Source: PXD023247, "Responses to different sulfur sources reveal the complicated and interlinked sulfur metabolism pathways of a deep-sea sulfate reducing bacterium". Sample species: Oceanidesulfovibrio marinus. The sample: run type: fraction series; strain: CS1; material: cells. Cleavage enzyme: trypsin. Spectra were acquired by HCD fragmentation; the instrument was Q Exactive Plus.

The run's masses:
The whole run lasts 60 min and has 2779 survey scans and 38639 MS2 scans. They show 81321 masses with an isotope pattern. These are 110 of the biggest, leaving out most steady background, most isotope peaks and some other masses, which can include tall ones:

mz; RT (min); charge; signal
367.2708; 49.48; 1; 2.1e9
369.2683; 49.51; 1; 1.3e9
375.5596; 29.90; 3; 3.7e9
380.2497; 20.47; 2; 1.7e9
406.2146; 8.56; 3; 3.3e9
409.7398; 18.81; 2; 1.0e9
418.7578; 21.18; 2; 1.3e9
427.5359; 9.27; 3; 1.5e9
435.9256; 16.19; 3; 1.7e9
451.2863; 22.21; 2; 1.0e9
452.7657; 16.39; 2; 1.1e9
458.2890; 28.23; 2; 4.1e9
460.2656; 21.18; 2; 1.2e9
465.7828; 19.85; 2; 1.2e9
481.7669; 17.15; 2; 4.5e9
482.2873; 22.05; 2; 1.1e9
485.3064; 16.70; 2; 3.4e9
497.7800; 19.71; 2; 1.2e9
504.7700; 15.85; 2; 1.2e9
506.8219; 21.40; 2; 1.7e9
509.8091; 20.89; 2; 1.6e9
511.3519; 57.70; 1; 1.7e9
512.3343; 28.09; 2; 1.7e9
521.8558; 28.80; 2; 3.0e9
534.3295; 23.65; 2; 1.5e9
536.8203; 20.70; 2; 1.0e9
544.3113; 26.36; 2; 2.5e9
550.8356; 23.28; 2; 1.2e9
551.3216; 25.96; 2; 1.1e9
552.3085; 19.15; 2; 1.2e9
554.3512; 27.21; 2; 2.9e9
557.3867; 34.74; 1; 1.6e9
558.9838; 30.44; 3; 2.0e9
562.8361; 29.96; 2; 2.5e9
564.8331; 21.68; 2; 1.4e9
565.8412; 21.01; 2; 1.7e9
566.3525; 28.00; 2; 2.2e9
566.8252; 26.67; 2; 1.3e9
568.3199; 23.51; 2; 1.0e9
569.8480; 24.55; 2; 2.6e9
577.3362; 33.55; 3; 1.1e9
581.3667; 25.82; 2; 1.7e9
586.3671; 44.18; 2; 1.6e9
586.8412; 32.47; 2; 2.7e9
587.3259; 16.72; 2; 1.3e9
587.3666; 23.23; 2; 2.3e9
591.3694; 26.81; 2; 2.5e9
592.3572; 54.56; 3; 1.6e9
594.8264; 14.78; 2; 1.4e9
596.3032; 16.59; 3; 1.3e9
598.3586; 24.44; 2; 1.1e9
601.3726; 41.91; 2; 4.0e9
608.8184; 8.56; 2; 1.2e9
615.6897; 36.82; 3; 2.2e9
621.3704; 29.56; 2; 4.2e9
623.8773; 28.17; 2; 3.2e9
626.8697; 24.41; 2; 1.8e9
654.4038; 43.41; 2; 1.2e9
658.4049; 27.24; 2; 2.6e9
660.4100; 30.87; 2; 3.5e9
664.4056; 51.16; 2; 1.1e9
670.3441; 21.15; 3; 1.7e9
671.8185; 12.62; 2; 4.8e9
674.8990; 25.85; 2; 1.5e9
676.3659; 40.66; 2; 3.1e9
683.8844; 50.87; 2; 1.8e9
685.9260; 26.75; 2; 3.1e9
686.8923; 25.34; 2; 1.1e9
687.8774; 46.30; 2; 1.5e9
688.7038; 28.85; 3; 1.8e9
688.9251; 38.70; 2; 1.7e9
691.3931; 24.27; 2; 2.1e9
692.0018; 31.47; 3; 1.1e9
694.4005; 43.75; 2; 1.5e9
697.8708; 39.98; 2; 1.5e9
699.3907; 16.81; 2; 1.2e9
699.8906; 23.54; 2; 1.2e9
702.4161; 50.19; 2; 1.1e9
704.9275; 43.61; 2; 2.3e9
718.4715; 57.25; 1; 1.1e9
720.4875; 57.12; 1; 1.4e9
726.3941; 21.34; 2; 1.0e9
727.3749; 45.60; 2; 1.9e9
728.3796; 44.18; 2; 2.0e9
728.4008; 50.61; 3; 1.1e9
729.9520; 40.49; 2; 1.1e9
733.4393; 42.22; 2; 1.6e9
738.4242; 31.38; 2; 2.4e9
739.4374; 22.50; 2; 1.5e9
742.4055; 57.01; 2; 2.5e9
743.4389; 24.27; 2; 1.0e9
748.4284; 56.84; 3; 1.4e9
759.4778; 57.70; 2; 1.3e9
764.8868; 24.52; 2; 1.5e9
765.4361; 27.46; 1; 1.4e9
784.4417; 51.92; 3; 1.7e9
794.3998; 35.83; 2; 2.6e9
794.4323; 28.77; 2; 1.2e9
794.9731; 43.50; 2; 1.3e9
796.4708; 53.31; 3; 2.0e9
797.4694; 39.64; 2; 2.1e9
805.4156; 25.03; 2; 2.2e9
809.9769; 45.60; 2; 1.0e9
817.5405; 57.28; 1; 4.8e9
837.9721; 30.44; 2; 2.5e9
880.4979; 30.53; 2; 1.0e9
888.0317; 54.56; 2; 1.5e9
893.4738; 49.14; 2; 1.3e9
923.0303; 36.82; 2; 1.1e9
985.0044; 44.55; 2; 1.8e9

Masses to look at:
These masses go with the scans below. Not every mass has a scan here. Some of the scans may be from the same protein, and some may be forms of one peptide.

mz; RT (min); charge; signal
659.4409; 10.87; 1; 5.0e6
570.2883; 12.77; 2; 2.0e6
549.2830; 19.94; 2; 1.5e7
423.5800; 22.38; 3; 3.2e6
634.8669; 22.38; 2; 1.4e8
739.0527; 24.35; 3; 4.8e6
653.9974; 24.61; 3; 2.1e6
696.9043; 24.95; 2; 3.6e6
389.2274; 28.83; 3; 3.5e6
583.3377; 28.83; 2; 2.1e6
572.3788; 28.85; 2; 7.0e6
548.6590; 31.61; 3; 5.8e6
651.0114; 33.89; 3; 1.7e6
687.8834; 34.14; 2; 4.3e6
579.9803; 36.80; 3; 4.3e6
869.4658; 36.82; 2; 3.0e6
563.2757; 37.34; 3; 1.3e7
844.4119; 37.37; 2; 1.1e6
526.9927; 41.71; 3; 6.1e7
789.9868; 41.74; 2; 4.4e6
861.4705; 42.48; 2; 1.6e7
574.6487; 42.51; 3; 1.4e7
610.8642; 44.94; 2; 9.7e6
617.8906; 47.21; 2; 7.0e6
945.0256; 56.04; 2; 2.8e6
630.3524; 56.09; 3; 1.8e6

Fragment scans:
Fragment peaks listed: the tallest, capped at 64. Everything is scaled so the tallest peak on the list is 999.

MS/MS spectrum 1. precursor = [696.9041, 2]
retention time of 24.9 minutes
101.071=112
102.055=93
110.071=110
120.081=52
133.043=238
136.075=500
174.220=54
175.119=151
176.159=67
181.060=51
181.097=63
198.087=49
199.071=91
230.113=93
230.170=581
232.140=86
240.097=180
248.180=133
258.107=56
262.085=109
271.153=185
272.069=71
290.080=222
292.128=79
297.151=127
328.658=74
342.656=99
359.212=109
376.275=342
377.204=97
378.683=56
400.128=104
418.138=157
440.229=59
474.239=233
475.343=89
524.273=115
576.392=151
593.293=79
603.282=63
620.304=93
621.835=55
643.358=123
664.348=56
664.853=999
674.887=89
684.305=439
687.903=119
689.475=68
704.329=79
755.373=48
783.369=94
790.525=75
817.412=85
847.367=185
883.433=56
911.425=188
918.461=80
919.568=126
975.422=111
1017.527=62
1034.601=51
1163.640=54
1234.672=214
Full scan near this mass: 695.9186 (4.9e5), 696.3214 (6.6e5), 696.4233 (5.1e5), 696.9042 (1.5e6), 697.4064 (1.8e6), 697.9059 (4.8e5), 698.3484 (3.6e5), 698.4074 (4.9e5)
Identified fragments: y1 = 376.275, y2 = 475.343, y3 = 576.392, y4 = 689.475, y5 = 790.525, y6 = 919.568, y7 = 1034.601, b1 = 359.212, b2 = 474.239, b3 = 603.282, b4 = 704.329, b5 = 817.412, b6 = 918.461, b7 = 1017.527, p-H2O²⁺ = 687.903, imm(E) = 102.055, tag ion = 230.170
Candidates, best first:
#1 (+229.16)-EDQ(+0.98)TITVK(+229.16) | 99%
Source protein: Flagellar biosynthesis protein FlgA (DQK91_14345, A0A6P1ZDE8)

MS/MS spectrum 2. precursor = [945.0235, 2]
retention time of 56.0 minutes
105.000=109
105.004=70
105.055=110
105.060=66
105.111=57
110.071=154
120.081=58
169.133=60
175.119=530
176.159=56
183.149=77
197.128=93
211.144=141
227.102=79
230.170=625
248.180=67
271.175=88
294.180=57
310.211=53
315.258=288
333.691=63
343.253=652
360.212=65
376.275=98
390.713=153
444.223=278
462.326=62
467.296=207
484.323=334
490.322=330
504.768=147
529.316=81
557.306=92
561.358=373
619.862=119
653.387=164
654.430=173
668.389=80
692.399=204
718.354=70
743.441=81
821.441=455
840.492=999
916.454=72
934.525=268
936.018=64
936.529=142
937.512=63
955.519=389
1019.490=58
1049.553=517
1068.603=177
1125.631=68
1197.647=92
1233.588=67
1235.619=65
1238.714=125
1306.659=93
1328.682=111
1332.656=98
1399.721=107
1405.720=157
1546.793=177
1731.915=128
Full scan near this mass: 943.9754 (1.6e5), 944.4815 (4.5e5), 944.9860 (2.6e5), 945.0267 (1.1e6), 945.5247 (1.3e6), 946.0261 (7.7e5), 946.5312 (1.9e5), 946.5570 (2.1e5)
Identified fragments: y1 = 175.119, y4 = 484.323, y6 = 654.430, y8 = 840.492, y9 = 955.519, y10 = 1068.603, y11 = 1197.647, y12 = 1328.682, y13 = 1399.721, y14 = 1546.793, b1 = 343.253, b2 = 490.322, b3 = 561.358, b4 = 692.399, b5 = 821.441, b6 = 934.525, b7 = 1049.553, b9 = 1235.619, b10 = 1306.659, b11 = 1405.720, y4-NH3 = 467.296, y9-H2O = 937.512, a1 = 315.258, a2 = 462.326, p-H2O²⁺ = 936.018, int. VP-CO = 169.133, int. PL-CO = 183.149, int. VP = 197.128, int. PL = 211.144, int. VPL = 310.211, imm(F) = 120.081, tag ion = 230.170
Candidates, best first:
#1 (+229.16)-LFAMEIN(+0.98)GEAVPLVR | 99%
Source protein: Succinate--CoA ligase subunit alpha (sucD, A0ABX6NCH4)

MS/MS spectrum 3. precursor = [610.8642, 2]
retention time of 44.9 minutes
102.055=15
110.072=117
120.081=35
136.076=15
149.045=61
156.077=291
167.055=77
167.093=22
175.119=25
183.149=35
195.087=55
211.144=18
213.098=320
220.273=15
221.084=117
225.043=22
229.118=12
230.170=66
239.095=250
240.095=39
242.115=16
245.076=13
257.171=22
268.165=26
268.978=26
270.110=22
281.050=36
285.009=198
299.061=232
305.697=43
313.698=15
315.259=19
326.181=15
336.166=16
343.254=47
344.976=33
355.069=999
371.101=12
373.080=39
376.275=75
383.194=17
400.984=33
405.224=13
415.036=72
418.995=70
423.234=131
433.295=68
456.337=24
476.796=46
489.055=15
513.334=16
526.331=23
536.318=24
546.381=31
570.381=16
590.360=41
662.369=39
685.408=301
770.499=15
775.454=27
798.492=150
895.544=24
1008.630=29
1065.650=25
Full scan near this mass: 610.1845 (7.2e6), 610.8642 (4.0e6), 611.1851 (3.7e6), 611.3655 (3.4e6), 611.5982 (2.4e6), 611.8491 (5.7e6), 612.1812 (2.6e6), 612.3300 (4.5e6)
Identified fragments: y1 = 156.077, y2 = 213.098, y3 = 326.181, y4 = 423.234, y5 = 536.318, y7²⁺ = 383.194, b1 = 343.254, b2 = 456.337, b3 = 570.381, b4 = 685.408, b5 = 798.492, b6 = 895.544, b7 = 1008.630, b8 = 1065.650, y2-H2O = 195.087, y4-H2O = 405.224, a1 = 315.259, a5 = 770.499, int. PIG = 268.165, imm(H) = 110.072, tag ion = 230.170
Candidates, best first:
#1 (+229.16)-ILNDIPIGH | 99%
Source protein: Flagellar biosynthesis protein FlgA (DQK91_14345, A0A6P1ZDE8)

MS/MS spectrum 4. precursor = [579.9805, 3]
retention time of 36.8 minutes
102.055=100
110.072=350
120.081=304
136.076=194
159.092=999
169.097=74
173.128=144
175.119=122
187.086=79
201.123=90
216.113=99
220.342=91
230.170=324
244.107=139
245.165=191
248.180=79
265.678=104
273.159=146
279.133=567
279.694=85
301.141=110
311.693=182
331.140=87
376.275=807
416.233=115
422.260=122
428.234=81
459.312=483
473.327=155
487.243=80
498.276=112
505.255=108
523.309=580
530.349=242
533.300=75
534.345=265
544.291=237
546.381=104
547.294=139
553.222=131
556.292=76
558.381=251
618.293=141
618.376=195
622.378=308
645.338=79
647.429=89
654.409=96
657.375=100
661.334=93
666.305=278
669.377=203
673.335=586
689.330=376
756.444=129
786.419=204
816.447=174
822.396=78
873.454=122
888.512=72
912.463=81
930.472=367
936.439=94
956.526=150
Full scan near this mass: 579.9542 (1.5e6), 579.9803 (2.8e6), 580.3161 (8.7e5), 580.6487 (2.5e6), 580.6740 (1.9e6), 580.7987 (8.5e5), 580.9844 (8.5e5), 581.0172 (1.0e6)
Identified fragments: y1 = 376.275, y2 = 523.309, y3 = 622.378, y3²⁺ = 311.693, y7²⁺ = 533.300, b2 = 416.233, b3 = 544.291, b4 = 673.335, b5 = 786.419, b6 = 873.454, b7 = 930.472, y2-CH4SO = 459.312, y3-CH4SO = 558.381, y3-CH4SO²⁺ = 279.694, y6-CH4SO = 888.512, b7-H2O = 912.463, a4 = 645.338, int. SGW = 331.140, imm(E) = 102.055, imm(W) = 159.092, tag ion = 230.170
Candidates, best first:
#1 (+229.16)-AN(+0.98)QEISGWVM(+15.99)K(+229.16) | 95%
Source protein: Flagellar biosynthesis protein FlgA (DQK91_14345, A0A6P1ZDE8)

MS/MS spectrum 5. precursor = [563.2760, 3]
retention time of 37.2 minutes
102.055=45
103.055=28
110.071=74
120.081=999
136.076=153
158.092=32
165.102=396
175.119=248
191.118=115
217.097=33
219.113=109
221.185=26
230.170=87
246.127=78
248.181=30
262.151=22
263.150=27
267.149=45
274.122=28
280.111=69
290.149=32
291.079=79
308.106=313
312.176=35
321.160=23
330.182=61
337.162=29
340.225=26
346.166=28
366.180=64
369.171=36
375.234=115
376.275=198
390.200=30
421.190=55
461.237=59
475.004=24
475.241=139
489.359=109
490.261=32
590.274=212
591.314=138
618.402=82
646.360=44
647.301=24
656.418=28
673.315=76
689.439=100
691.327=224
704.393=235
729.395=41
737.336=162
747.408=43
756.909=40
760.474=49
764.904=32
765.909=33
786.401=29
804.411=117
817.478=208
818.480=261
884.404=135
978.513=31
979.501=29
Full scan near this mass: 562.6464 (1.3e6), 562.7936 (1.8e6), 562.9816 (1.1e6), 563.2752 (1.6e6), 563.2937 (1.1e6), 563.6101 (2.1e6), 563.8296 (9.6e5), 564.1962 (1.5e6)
Identified fragments: y1 = 175.119, y2 = 312.176, y3 = 475.241, y5 = 737.336, y5²⁺ = 369.171, y6 = 884.404, b1 = 390.200, b2 = 461.237, b3 = 590.274, b4 = 691.327, b5 = 804.411, y1-NH3 = 158.092, b4-H2O = 673.315, b5-H2O = 786.401, imm(E) = 102.055, imm(H) = 110.071, imm(F) = 120.081, imm(Y) = 136.076, tag ion = 230.170
Candidates, best first:
#1 (+229.16)-C(+57.02)AETLFFDYHR | 99%
Source protein: UDP-glucuronate decarboxylase (DQK91_06120, A0A6P1ZI53)

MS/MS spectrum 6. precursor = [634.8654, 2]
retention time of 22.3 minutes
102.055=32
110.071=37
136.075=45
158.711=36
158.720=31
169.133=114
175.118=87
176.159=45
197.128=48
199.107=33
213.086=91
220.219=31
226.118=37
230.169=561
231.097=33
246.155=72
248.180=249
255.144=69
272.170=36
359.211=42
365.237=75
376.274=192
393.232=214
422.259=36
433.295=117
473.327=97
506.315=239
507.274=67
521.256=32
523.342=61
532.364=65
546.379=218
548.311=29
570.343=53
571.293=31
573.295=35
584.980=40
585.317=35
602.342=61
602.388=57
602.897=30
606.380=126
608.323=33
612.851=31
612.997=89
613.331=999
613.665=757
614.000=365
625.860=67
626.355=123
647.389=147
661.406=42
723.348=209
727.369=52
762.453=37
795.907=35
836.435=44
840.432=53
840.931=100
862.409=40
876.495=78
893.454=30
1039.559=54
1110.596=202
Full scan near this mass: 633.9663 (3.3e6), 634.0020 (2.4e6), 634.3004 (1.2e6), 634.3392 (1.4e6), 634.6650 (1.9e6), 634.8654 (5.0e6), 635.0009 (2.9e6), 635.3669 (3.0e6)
Identified fragments: y1 = 376.274, y2 = 433.295, y3 = 546.379, y4 = 661.406, y5 = 762.453, y6 = 876.495, b1 = 393.232, b2 = 507.274, b3 = 608.323, b4 = 723.348, b5 = 836.435, b6 = 893.454, a1 = 365.237, p-H2O²⁺ = 625.860, p-NH3²⁺ = 626.355, imm(Y) = 136.075, tag ion = 230.169
Candidates, best first:
#1 (+229.16)-YNTDIGK(+229.16) | 99%
Source protein: Flagellar biosynthesis protein FlgA (DQK91_14345, A0A6P1ZDE8)

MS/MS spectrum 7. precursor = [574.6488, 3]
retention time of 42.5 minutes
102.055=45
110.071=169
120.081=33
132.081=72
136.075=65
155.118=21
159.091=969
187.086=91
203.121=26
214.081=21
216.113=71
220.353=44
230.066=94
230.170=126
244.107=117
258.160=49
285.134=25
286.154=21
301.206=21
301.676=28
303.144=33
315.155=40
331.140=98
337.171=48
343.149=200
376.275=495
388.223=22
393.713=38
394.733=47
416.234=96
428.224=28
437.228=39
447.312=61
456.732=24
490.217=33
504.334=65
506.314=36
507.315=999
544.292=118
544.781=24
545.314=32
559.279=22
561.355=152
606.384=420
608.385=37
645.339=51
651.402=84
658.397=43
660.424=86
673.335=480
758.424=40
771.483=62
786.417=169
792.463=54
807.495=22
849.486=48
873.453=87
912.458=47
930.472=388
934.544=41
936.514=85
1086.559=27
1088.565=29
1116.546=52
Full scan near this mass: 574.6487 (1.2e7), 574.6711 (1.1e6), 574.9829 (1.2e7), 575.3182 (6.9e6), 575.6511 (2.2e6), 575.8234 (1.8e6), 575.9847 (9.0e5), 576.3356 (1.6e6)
Against scan 4, this peptide measures about 16.00 Da lighter. Recurring here: that scan's b2, b3, b4, b5, b6, b7 and y1. Shifted by that mass: scan 4's y2 to 507.315, y3 to 606.384.
Identified fragments: y1 = 376.275, y2 = 507.315, y3 = 606.384, y4 = 792.463, y5 = 849.486, y6 = 936.514, b1 = 301.206, b2 = 416.234, b3 = 544.292, b4 = 673.335, b5 = 786.417, b6 = 873.453, b7 = 930.472, b8 = 1116.546, y4-NH3²⁺ = 388.223, y9-NH3²⁺ = 645.339, b7-H2O = 912.458, a5 = 758.424, int. GW-CO = 216.113, int. GW = 244.107, int. WV-CO = 258.160, int. WV = 286.154, int. SGW = 331.140, imm(E) = 102.055, imm(W) = 159.091, tag ion = 230.170
Candidates, best first:
#1 (+229.16)-AN(+0.98)QEISGWVMK(+229.16) | 99%
Source protein: Flagellar biosynthesis protein FlgA (DQK91_14345, A0A6P1ZDE8)

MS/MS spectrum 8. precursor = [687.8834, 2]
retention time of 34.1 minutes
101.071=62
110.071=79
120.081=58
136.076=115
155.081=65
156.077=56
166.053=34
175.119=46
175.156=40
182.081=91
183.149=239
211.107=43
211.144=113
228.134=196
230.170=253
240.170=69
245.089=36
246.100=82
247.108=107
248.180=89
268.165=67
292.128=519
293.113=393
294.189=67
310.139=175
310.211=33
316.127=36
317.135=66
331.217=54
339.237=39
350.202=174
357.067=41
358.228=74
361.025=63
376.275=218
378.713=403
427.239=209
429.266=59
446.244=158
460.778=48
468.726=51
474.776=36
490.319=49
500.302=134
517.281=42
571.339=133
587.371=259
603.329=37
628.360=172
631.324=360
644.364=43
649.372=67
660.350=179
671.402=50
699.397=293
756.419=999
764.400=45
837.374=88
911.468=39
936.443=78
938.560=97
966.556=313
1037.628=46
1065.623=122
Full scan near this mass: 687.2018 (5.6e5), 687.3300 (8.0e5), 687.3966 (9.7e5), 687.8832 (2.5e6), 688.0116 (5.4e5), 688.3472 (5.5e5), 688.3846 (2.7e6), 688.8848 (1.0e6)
Identified fragments: y1 = 182.081, y2 = 310.139, b1 = 358.228, b2 = 429.266, b3 = 500.302, b4 = 571.339, b5 = 628.360, b6 = 699.397, b7 = 756.419, b9 = 966.556, b10 = 1065.623, y2-H2O = 292.128, y2-NH3 = 293.113, a6 = 671.402, a9 = 938.560, a10 = 1037.628, int. GPL = 268.165, int. PLV = 310.211, imm(Q) = 101.071, imm(Y) = 136.076, tag ion = 230.170
Candidates, best first:
#1 (+229.16)-QAAAGAGPLVQY | 99%
Source protein: Succinate--CoA ligase subunit alpha (sucD, A0ABX6NCH4)

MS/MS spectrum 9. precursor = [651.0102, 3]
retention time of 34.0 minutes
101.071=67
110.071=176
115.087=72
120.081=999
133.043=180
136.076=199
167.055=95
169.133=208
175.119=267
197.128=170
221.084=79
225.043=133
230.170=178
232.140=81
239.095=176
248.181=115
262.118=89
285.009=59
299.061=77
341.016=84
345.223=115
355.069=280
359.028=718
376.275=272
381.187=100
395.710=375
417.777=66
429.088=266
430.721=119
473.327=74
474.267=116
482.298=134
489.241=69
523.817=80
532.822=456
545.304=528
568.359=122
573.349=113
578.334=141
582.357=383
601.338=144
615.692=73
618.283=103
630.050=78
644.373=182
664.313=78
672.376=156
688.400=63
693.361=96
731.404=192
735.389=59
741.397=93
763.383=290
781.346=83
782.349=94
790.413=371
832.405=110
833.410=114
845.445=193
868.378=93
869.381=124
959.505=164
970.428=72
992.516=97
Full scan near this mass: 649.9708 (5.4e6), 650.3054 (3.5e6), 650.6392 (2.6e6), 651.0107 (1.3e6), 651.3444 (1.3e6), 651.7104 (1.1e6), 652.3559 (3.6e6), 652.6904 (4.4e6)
Identified fragments: y1 = 175.119, y3 = 345.223, y4 = 474.267, y5 = 545.304, y6 = 644.373, y7 = 731.404, y8 = 845.445, y9 = 992.516, y14²⁺ = 741.397, b7 = 664.313, b8 = 763.383, b9²⁺ = 430.721, b10 = 959.505, a8 = 735.389, imm(Q) = 101.071, imm(H) = 110.071, imm(F) = 120.081
Candidates, best first:
#1 GGQQVHGVPVFNSVAEAVR | 99%
Source protein: Succinate--CoA ligase subunit alpha (sucD, A0ABX6NCH4)

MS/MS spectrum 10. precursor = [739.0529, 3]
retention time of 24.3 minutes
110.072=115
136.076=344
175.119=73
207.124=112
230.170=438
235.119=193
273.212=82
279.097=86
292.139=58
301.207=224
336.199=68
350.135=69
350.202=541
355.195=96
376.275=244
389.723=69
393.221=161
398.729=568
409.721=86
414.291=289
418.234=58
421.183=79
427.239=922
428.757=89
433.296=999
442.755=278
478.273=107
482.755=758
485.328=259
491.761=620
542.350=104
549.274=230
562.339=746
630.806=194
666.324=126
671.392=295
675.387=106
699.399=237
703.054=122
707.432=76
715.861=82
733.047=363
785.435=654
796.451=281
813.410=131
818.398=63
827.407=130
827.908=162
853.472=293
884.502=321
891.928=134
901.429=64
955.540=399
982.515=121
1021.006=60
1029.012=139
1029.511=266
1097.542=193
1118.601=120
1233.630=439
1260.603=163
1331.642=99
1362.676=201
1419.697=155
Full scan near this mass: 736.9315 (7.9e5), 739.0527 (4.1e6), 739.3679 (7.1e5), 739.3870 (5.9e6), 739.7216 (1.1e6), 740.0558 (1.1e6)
Identified fragments: y1 = 376.275, y2 = 433.296, y3 = 562.339, y4 = 699.399, y4²⁺ = 350.202, y5 = 796.451, y5²⁺ = 398.729, y6 = 853.472, y6²⁺ = 427.239, y7 = 982.515, y7²⁺ = 491.761, y8 = 1097.542, y8²⁺ = 549.274, y9 = 1260.603, y9²⁺ = 630.806, y10 = 1331.642, y10²⁺ = 666.324, y11²⁺ = 715.861, y15²⁺ = 901.429, b1 = 301.207, b2 = 414.291, b3 = 485.328, b4 = 542.350, b5 = 671.392, b6 = 785.435, b7 = 884.502, b8 = 955.540, b9 = 1118.601, b10 = 1233.630, b11 = 1362.676, b12 = 1419.697, b14²⁺ = 827.407, b15²⁺ = 891.928, y5-H2O²⁺ = 389.723, y6-H2O²⁺ = 418.234, y7-H2O²⁺ = 482.755, b14-H2O²⁺ = 818.398, a1 = 273.212, p-H2O³⁺ = 733.047, int. PH-CO = 207.124, int. PH = 235.119, int. YD = 279.097, int. GPH = 292.139, int. AYD = 350.135, int. EGPH = 421.183, imm(H) = 110.072, imm(Y) = 136.076, tag ion = 230.170, b14²⁺ 13C = 827.908
Candidates, best first:
#1 (+229.16)-ALAGENVAYDEGPHEGK(+229.16) | 99%
Source protein: Trehalose-binding protein (DQK91_15085, A0A6P1ZE86)

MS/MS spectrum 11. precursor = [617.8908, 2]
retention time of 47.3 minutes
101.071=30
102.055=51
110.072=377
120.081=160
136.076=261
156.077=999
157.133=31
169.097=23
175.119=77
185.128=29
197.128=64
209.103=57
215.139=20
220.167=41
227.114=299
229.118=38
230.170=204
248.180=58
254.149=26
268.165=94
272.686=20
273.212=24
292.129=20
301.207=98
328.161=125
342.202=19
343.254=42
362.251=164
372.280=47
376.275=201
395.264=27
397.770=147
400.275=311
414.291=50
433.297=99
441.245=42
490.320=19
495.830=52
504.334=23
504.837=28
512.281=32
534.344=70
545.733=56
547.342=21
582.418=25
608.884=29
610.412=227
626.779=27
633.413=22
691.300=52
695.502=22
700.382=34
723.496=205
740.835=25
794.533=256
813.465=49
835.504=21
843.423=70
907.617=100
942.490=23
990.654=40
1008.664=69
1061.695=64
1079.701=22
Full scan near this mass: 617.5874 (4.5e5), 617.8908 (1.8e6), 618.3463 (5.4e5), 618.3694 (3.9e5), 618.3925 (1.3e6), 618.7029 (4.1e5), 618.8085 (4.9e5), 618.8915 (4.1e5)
Identified fragments: y1 = 156.077, y2 = 227.114, y3 = 328.161, y4 = 441.245, y5 = 512.281, y8 = 835.504, b1 = 301.207, b2 = 400.275, b4 = 610.412, b5 = 723.496, b6 = 794.533, b7 = 907.617, b8 = 1008.664, b9 = 1079.701, y2-H2O = 209.103, b8-H2O = 990.654, b9-H2O = 1061.695, a1 = 273.212, a2 = 372.280, a4 = 582.418, a5 = 695.502, p-H2O²⁺ = 608.884, int. IA-CO = 157.133, int. IA = 185.128, int. VP = 197.128, int. LT = 215.139, int. PIIA = 395.264, imm(H) = 110.072, tag ion = 230.170
Candidates, best first:
#1 (+229.16)-AVPIIALTAH | 99%
Source protein: histidine kinase (E8L03_02705, A0ABX6NCD1)

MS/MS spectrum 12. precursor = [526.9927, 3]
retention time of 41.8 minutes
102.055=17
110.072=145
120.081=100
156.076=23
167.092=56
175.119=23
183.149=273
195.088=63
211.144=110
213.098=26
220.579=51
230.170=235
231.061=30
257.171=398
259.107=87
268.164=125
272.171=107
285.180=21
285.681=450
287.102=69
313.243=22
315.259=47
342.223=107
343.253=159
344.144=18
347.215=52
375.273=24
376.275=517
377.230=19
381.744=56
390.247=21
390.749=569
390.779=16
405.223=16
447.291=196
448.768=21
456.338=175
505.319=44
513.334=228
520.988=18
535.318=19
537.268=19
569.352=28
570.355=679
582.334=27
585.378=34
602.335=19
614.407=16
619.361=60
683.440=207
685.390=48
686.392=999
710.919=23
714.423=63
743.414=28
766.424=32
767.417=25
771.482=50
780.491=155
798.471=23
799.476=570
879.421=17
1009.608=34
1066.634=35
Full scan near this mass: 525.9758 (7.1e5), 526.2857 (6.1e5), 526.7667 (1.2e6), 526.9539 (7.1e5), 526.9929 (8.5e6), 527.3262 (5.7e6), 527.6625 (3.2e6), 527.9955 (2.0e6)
Identified fragments: y1 = 376.275, y2 = 513.334, y2²⁺ = 257.171, y3 = 570.355, y3²⁺ = 285.681, y4 = 683.440, y4²⁺ = 342.223, y5 = 780.491, y5²⁺ = 390.749, y6²⁺ = 447.291, b1 = 343.253, b2 = 456.338, b4 = 686.392, b5 = 799.476, b7 = 1009.608, b8 = 1066.634, a1 = 315.259, a5 = 771.482, p-H2O³⁺ = 520.988, int. GH-CO = 167.092, int. IP-CO = 183.149, int. GH = 195.088, int. IP = 211.144, int. N(+0.98)D = 231.061, int. PIG = 268.164, int. LN(+0.98)D = 344.144, int. PIGH = 405.223, imm(H) = 110.072, tag ion = 230.170
Candidates, best first:
#1 (+229.16)-ILN(+0.98)DIPIGHK(+229.16) | 95%
Source protein: Flagellar biosynthesis protein FlgA (DQK91_14345, A0A6P1ZDE8)

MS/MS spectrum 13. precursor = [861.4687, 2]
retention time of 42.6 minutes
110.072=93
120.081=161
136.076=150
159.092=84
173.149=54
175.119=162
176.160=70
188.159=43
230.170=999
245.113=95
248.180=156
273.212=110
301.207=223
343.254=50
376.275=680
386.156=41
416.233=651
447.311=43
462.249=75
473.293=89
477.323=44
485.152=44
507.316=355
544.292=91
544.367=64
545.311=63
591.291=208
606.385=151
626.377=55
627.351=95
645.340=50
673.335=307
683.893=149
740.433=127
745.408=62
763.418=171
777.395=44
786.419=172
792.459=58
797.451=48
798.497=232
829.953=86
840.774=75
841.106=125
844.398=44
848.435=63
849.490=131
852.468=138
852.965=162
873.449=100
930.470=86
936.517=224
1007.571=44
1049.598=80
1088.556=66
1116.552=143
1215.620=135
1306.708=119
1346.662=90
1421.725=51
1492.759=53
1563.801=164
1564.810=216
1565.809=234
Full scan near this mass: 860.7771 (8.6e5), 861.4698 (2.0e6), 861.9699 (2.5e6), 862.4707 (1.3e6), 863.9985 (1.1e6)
Same neutral mass as scan 7, in a different charge state and at about the same time. Recurring here: scan 7's b7, b8, y1, y2, y3, y4, y5 and y6.
Identified fragments: y1 = 376.275, y2 = 507.316, y3 = 606.385, y4 = 792.459, y5 = 849.490, y6 = 936.517, y7 = 1049.598, y9 = 1306.708, y10 = 1421.725, b1 = 301.207, b2 = 416.233, b3 = 544.292, b4 = 673.335, b5 = 786.419, b6 = 873.449, b7 = 930.470, b8 = 1116.552, b9 = 1215.620, b10 = 1346.662, y9-NH3²⁺ = 645.340, a1 = 273.212, a8 = 1088.556, p-H2O²⁺ = 852.468, imm(W) = 159.092, tag ion = 230.170, p-H2O²⁺ 13C = 852.965
Candidates, best first:
#1 (+229.16)-AN(+0.98)QEISGWVMK(+229.16) | 99%
Source protein: Flagellar biosynthesis protein FlgA (DQK91_14345, A0A6P1ZDE8)

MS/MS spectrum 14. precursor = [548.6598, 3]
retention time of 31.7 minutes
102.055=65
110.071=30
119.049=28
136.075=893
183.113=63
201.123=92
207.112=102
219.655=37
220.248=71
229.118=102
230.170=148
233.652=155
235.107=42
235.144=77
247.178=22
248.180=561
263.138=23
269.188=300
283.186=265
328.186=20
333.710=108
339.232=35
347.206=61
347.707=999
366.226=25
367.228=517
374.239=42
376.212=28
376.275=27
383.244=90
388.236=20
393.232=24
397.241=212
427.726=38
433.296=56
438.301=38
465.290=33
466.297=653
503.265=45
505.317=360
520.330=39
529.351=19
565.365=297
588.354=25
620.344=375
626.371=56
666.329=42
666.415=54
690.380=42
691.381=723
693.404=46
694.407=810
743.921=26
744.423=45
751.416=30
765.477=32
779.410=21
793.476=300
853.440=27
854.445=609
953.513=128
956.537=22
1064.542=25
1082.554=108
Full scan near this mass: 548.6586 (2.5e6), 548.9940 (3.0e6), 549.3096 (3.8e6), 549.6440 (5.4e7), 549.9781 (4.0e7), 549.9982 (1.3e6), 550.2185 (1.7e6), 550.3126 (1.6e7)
Identified fragments: y1 = 376.275, y2 = 505.317, y3 = 620.344, b1 = 367.228, b2 = 466.297, b2²⁺ = 233.652, b5 = 765.477, b5²⁺ = 383.244, b5-H2O²⁺ = 374.239, a1 = 339.232, a2 = 438.301, imm(E) = 102.055, imm(H) = 110.071, tag ion = 230.170
Candidates, best first:
#1 (+229.16)-HVIVSTRDEK(+229.16) selected as M+2 | 75%
#2 (+229.16)-HVVISTRDEK(+229.16) selected as M+2 | 15%
Source protein: histidine kinase (E8L03_02705, A0ABX6NCD1), if the peptide is right

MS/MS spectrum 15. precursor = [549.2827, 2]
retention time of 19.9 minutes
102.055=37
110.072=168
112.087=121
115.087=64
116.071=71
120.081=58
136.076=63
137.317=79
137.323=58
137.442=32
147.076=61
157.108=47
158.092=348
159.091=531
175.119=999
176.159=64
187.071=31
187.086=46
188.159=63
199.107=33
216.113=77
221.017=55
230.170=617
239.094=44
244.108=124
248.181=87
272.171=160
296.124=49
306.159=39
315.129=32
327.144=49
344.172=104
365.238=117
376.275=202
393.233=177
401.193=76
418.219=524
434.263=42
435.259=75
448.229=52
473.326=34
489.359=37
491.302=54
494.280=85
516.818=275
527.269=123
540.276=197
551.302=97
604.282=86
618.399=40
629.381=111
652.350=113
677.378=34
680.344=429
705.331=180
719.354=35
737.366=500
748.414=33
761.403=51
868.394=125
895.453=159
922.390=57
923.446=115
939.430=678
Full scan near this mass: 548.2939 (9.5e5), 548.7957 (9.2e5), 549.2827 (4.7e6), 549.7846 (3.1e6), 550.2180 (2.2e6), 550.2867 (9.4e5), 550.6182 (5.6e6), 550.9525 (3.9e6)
Identified fragments: y1 = 175.119, y3 = 418.219, y5 = 604.282, y6 = 705.331, b1 = 393.233, b2 = 494.280, b3 = 551.302, b4 = 680.344, b5 = 737.366, b6 = 923.446, y1-H2O = 157.108, y1-NH3 = 158.092, y2-NH3 = 344.172, y3-NH3 = 401.193, b5-H2O = 719.354, a1 = 365.238, a4 = 652.350, a6 = 895.453, p-H2O²⁺ = 540.276, int. GE = 187.071, int. GW-CO = 216.113, int. GW = 244.108, imm(E) = 102.055, imm(R-NH3) = 112.087, imm(Y) = 136.076, imm(W) = 159.091, tag ion = 230.170
Candidates, best first:
#1 (+229.16)-YTGEGWR | 99%
Source protein: Trehalose-binding protein (DQK91_15085, A0A6P1ZE86)

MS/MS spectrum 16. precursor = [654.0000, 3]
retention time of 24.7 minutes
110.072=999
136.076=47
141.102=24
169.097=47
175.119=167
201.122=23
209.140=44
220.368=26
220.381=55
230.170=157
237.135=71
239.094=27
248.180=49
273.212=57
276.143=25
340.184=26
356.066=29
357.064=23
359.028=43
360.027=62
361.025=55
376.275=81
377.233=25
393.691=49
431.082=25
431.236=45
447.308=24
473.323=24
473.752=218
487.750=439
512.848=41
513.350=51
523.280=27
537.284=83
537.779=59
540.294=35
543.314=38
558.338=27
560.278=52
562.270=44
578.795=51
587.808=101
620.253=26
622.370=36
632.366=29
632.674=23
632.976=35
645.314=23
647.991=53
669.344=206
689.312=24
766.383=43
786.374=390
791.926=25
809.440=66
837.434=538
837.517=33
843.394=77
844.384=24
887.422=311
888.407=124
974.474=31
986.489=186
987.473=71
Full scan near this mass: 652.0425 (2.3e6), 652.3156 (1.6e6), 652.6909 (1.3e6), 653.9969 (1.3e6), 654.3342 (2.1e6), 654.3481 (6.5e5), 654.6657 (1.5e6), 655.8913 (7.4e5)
Identified fragments: y1 = 175.119, y4 = 431.236, y5 = 560.278, y7 = 786.374, y7²⁺ = 393.691, y8 = 887.422, y9 = 986.489, b3 = 669.344, b5 = 837.434, b6²⁺ = 487.750, b7²⁺ = 537.284, b8²⁺ = 587.808, a5 = 809.440, p-H2O³⁺ = 647.991, int. PA-CO = 141.102, int. PA = 169.097, int. VT = 201.122, int. HV-CO = 209.140, int. HV = 237.135, imm(H) = 110.072, imm(Y) = 136.076, tag ion = 230.170
Candidates, best first:
#1 (+229.16)-FYEPAHVTPEENAAR | 99%
Source protein: Succinate--CoA ligase subunit alpha (sucD, A0ABX6NCH4)

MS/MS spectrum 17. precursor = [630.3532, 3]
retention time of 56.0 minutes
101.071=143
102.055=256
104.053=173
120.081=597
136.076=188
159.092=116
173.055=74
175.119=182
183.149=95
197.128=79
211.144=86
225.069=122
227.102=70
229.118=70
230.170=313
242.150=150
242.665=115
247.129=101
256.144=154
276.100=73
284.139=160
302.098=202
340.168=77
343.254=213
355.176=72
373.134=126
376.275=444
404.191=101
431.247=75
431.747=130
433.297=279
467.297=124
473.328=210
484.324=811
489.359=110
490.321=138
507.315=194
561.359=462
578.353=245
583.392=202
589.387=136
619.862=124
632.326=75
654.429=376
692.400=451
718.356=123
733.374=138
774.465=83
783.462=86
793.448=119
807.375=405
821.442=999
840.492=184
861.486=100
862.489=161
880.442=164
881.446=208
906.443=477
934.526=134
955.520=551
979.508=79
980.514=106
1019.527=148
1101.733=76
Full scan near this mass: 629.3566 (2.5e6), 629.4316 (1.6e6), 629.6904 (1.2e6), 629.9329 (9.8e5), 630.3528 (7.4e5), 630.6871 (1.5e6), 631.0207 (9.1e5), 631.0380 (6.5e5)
Same neutral mass as scan 2, in a different charge state and at about the same time. Recurring here: that scan's b4, b5, b6, y1, y4, y6, y8 and y9.
Identified fragments: y1 = 175.119, y4 = 484.324, y4²⁺ = 242.665, y5 = 583.392, y6 = 654.429, y8 = 840.492, y9 = 955.520, b1 = 343.254, b2 = 490.321, b3 = 561.359, b4 = 692.400, b5 = 821.442, b6 = 934.526, y4-NH3 = 467.297, a5 = 793.448, int. N(+0.98)G = 173.055, int. PL-CO = 183.149, int. VP = 197.128, int. PL = 211.144, int. IN(+0.98) = 229.118, int. N(+0.98)GE = 302.098, int. N(+0.98)GEA = 373.134, imm(E) = 102.055, imm(M) = 104.053, imm(F) = 120.081, tag ion = 230.170
Candidates, best first:
#1 (+229.16)-LFAMEIN(+0.98)GEAVPLVR | 90%
Source protein: Succinate--CoA ligase subunit alpha (sucD, A0ABX6NCH4)

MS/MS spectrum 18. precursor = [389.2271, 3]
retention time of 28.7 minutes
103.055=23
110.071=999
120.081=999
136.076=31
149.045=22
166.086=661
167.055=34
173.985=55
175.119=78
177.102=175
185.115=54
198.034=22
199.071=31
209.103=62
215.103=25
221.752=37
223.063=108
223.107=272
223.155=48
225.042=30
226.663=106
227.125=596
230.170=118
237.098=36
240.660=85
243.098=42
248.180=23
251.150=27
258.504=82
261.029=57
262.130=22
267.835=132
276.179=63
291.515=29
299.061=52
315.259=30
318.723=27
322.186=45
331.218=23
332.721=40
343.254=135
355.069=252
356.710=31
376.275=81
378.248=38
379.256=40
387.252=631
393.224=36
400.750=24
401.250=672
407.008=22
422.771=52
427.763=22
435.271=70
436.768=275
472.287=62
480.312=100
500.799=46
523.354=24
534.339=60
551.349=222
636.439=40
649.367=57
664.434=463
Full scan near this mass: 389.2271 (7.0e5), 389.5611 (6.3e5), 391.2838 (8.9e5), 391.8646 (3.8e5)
Identified fragments: y1 = 166.086, y2 = 223.107, b1 = 343.254, b2 = 480.312, b2²⁺ = 240.660, b3 = 551.349, b3²⁺ = 276.179, b4 = 664.434, b4²⁺ = 332.721, b5²⁺ = 401.250, b6²⁺ = 436.768, b7²⁺ = 472.287, b8²⁺ = 500.799, b6-H2O²⁺ = 427.763, a1 = 315.259, a3 = 523.354, a4 = 636.439, int. HA = 209.103, int. LH-CO = 223.155, int. LH = 251.150, int. HAL = 322.186, int. ALHA = 393.224, imm(H) = 110.071, imm(F) = 120.081, tag ion = 230.170
Candidates, best first:
#1 (+229.16)-LHALHAAGF | 99%
Source protein: Succinate--CoA ligase subunit alpha (sucD, A0ABX6NCH4)

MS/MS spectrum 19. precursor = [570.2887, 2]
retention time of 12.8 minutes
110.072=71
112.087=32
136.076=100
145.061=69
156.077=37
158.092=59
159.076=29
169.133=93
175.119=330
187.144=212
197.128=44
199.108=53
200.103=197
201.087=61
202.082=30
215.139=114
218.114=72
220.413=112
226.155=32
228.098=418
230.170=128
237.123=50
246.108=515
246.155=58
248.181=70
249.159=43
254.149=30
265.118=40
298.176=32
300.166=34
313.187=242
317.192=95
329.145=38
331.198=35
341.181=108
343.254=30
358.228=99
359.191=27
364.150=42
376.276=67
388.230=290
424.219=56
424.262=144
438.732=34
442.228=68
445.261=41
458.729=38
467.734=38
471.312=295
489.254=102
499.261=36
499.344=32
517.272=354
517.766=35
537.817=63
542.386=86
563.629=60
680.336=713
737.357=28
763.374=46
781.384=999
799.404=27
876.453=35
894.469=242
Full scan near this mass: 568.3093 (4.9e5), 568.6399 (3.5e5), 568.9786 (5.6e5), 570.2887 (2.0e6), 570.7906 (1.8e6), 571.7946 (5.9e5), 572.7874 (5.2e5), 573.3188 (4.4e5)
Identified fragments: y1 = 175.119, y2 = 246.155, y3 = 317.192, y4 = 388.230, y5 = 517.272, y6 = 680.336, y7 = 781.384, y8 = 894.469, b2 = 145.061, b3 = 246.108, b4 = 359.191, y1-NH3 = 158.092, y3-NH3 = 300.166, y5-H2O = 499.261, y7-H2O = 763.374, y8-H2O = 876.453, y8-H2O²⁺ = 438.732, y9-H2O²⁺ = 489.254, y10-H2O²⁺ = 517.766, b3-H2O = 228.098, b4-H2O = 341.181, b5-H2O = 442.228, a3 = 218.114, a4 = 331.198, int. GT = 159.076, int. TL-CO = 187.144, int. TL-H2O = 197.128, int. EA = 201.087, int. TL = 215.139, int. TY-CO = 237.123, int. TY = 265.118, int. YEA = 364.150, imm(R-NH3) = 112.087, imm(Y) = 136.076
Candidates, best first:
#1 SGTLTYEAAAR | 99%
Source protein: Succinate--CoA ligase subunit alpha (sucD, A0ABX6NCH4)

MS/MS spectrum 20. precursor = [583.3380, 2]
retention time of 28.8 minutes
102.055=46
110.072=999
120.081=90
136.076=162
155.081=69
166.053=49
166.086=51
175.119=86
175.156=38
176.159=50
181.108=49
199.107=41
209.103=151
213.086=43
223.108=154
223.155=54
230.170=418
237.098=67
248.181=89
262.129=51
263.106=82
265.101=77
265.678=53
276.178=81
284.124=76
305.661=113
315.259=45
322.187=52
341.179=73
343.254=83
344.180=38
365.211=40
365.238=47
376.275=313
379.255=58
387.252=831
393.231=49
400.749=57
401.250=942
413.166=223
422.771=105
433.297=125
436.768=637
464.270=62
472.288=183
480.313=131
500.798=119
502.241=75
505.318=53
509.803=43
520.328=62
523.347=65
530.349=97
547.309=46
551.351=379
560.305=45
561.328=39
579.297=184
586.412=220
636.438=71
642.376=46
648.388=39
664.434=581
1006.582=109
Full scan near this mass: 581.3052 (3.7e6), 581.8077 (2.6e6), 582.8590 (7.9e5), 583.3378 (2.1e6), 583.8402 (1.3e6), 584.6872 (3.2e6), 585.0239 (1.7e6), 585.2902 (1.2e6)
The same neutral mass as scan 18, in a different charge state and at about the same time. Recurring here: scan 18's b3, b4, b5²⁺, b6²⁺, b7²⁺, b8²⁺, y1 and y2.
Identified fragments: y1 = 166.086, y2 = 223.108, y5 = 502.241, b1 = 343.254, b2 = 480.313, b3 = 551.351, b4 = 664.434, b5²⁺ = 401.250, b6²⁺ = 436.768, b7²⁺ = 472.288, b8²⁺ = 500.798, a1 = 315.259, a4 = 636.438, int. HA-CO = 181.108, int. HA = 209.103, int. HAL = 322.187, imm(H) = 110.072, imm(F) = 120.081, tag ion = 230.170
Candidates, best first:
#1 (+229.16)-LHALHAAGF | 99%
Source protein: Succinate--CoA ligase subunit alpha (sucD, A0ABX6NCH4)

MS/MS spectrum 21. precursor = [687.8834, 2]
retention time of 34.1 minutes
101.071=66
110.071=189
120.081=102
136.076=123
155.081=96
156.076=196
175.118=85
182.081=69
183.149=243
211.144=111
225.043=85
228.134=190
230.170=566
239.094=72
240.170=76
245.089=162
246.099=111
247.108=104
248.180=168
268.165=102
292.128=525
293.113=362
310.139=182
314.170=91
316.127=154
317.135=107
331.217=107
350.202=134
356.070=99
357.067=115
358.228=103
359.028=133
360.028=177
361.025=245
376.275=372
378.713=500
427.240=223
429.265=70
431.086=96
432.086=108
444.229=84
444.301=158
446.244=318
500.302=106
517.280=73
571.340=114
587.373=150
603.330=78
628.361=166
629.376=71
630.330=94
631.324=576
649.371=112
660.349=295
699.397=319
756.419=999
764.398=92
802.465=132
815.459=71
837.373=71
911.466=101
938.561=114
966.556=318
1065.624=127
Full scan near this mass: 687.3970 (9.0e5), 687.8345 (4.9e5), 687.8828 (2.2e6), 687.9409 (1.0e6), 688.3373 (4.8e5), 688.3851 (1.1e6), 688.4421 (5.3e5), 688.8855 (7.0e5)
The same precursor as scan 8 and at about the same time. Recurring here: that scan's b4, b5, b6, b7, b9, b10, y1 and y2.
Identified fragments: y1 = 182.081, y2 = 310.139, b1 = 358.228, b2 = 429.265, b3 = 500.302, b4 = 571.340, b5 = 628.361, b6 = 699.397, b7 = 756.419, b9 = 966.556, b10 = 1065.624, y2-H2O = 292.128, y2-NH3 = 293.113, a9 = 938.561, int. GPL = 268.165, imm(Q) = 101.071, imm(Y) = 136.076, tag ion = 230.170
Candidates, best first:
#1 (+229.16)-QAAAGAGPLVQY | 99%
Source protein: Succinate--CoA ligase subunit alpha (sucD, A0ABX6NCH4)

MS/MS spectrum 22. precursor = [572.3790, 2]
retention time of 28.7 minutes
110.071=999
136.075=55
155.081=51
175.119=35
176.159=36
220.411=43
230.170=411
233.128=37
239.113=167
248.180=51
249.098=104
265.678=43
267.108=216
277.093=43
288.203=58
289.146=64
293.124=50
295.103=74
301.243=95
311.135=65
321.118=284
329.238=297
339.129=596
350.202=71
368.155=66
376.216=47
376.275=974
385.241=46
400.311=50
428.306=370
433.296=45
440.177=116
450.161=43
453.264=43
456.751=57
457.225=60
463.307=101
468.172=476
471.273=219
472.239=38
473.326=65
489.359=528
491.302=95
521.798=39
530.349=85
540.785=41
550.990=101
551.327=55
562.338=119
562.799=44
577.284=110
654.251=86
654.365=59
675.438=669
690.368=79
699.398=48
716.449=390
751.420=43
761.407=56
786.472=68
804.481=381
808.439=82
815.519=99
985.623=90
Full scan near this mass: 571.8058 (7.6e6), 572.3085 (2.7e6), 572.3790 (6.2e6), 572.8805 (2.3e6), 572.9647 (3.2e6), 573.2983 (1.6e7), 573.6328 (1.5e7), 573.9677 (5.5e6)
Identified fragments: y1 = 376.275, y2 = 463.307, y5 = 716.449, y6 = 815.519, b1 = 329.238, b2 = 428.306, a1 = 301.243, a2 = 400.311, tag ion = 230.170
Candidates, best first:
#1 (+229.16)-VVPGVSK(+229.16) | 35%
Source protein: Trehalose-binding protein (DQK91_15085, A0A6P1ZE86), if the peptide is right

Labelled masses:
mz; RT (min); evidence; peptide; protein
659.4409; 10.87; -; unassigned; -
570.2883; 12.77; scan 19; SGTLTYEAAAR; sucD
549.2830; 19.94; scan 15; (+229.16)-YTGEGWR; Trehalose-binding protein (A0A6P1ZE86)
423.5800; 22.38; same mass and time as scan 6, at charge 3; (+229.16)-YNTDIGK(+229.16); Flagellar biosynthesis protein FlgA (A0A6P1ZDE8)
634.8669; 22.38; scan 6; (+229.16)-YNTDIGK(+229.16); Flagellar biosynthesis protein FlgA (A0A6P1ZDE8)
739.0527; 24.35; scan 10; (+229.16)-ALAGENVAYDEGPHEGK(+229.16); Trehalose-binding protein (A0A6P1ZE86)
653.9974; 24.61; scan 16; (+229.16)-FYEPAHVTPEENAAR; sucD
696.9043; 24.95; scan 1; (+229.16)-EDQ(+0.98)TITVK(+229.16); Flagellar biosynthesis protein FlgA (A0A6P1ZDE8)
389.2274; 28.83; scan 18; (+229.16)-LHALHAAGF; sucD
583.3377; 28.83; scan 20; (+229.16)-LHALHAAGF; sucD
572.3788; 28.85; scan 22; (+229.16)-VVPGVSK(+229.16) (only a guess); Trehalose-binding protein (A0A6P1ZE86), if the peptide is right
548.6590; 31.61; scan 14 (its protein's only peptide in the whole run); (+229.16)-HVIVSTRDEK(+229.16) selected as M+2 (uncertain); histidine kinase (A0ABX6NCD1), if the peptide is right (rests on one peptide)
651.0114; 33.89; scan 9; GGQQVHGVPVFNSVAEAVR; sucD
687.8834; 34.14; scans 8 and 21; (+229.16)-QAAAGAGPLVQY; sucD
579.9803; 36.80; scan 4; (+229.16)-AN(+0.98)QEISGWVM(+15.99)K(+229.16); Flagellar biosynthesis protein FlgA (A0A6P1ZDE8)
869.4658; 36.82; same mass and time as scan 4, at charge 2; (+229.16)-AN(+0.98)QEISGWVM(+15.99)K(+229.16); Flagellar biosynthesis protein FlgA (A0A6P1ZDE8)
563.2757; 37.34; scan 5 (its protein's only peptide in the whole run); (+229.16)-C(+57.02)AETLFFDYHR; UDP-glucuronate decarboxylase (A0A6P1ZI53) (rests on one peptide)
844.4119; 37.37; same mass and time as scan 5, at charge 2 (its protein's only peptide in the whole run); (+229.16)-C(+57.02)AETLFFDYHR; UDP-glucuronate decarboxylase (A0A6P1ZI53) (rests on one peptide)
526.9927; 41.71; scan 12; (+229.16)-ILN(+0.98)DIPIGHK(+229.16); Flagellar biosynthesis protein FlgA (A0A6P1ZDE8)
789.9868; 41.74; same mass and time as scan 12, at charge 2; (+229.16)-ILN(+0.98)DIPIGHK(+229.16); Flagellar biosynthesis protein FlgA (A0A6P1ZDE8)
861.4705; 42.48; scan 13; (+229.16)-AN(+0.98)QEISGWVMK(+229.16); Flagellar biosynthesis protein FlgA (A0A6P1ZDE8)
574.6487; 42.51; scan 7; (+229.16)-AN(+0.98)QEISGWVMK(+229.16); Flagellar biosynthesis protein FlgA (A0A6P1ZDE8)
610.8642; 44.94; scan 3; (+229.16)-ILNDIPIGH; Flagellar biosynthesis protein FlgA (A0A6P1ZDE8)
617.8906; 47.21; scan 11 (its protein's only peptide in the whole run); (+229.16)-AVPIIALTAH; histidine kinase (A0ABX6NCD1) (rests on one peptide)
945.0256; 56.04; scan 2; (+229.16)-LFAMEIN(+0.98)GEAVPLVR; sucD
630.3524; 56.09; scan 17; (+229.16)-LFAMEIN(+0.98)GEAVPLVR; sucD

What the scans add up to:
- Scans 1, 3, 4, 6, 7, 12 and 13: 5 peptides of Flagellar biosynthesis protein FlgA (DQK91_14345, A0A6P1ZDE8). These scans cover residues 24-52 and 67-73 of its 94 residues.
- Scans 2, 8, 9, 16, 17, 18, 19, 20 and 21: 6 peptides of Succinate--CoA ligase subunit alpha (sucD, A0ABX6NCH4). These scans cover residues 74-88, 127-138, 237-251, 473-491, 584-594 and 694-702 of its 720 residues.
- Scans 10 and 15: 2 peptides of Trehalose-binding protein (DQK91_15085, A0A6P1ZE86). These scans cover residues 89-95 and 292-308 of its 557 residues. Scan 22 may belong here too.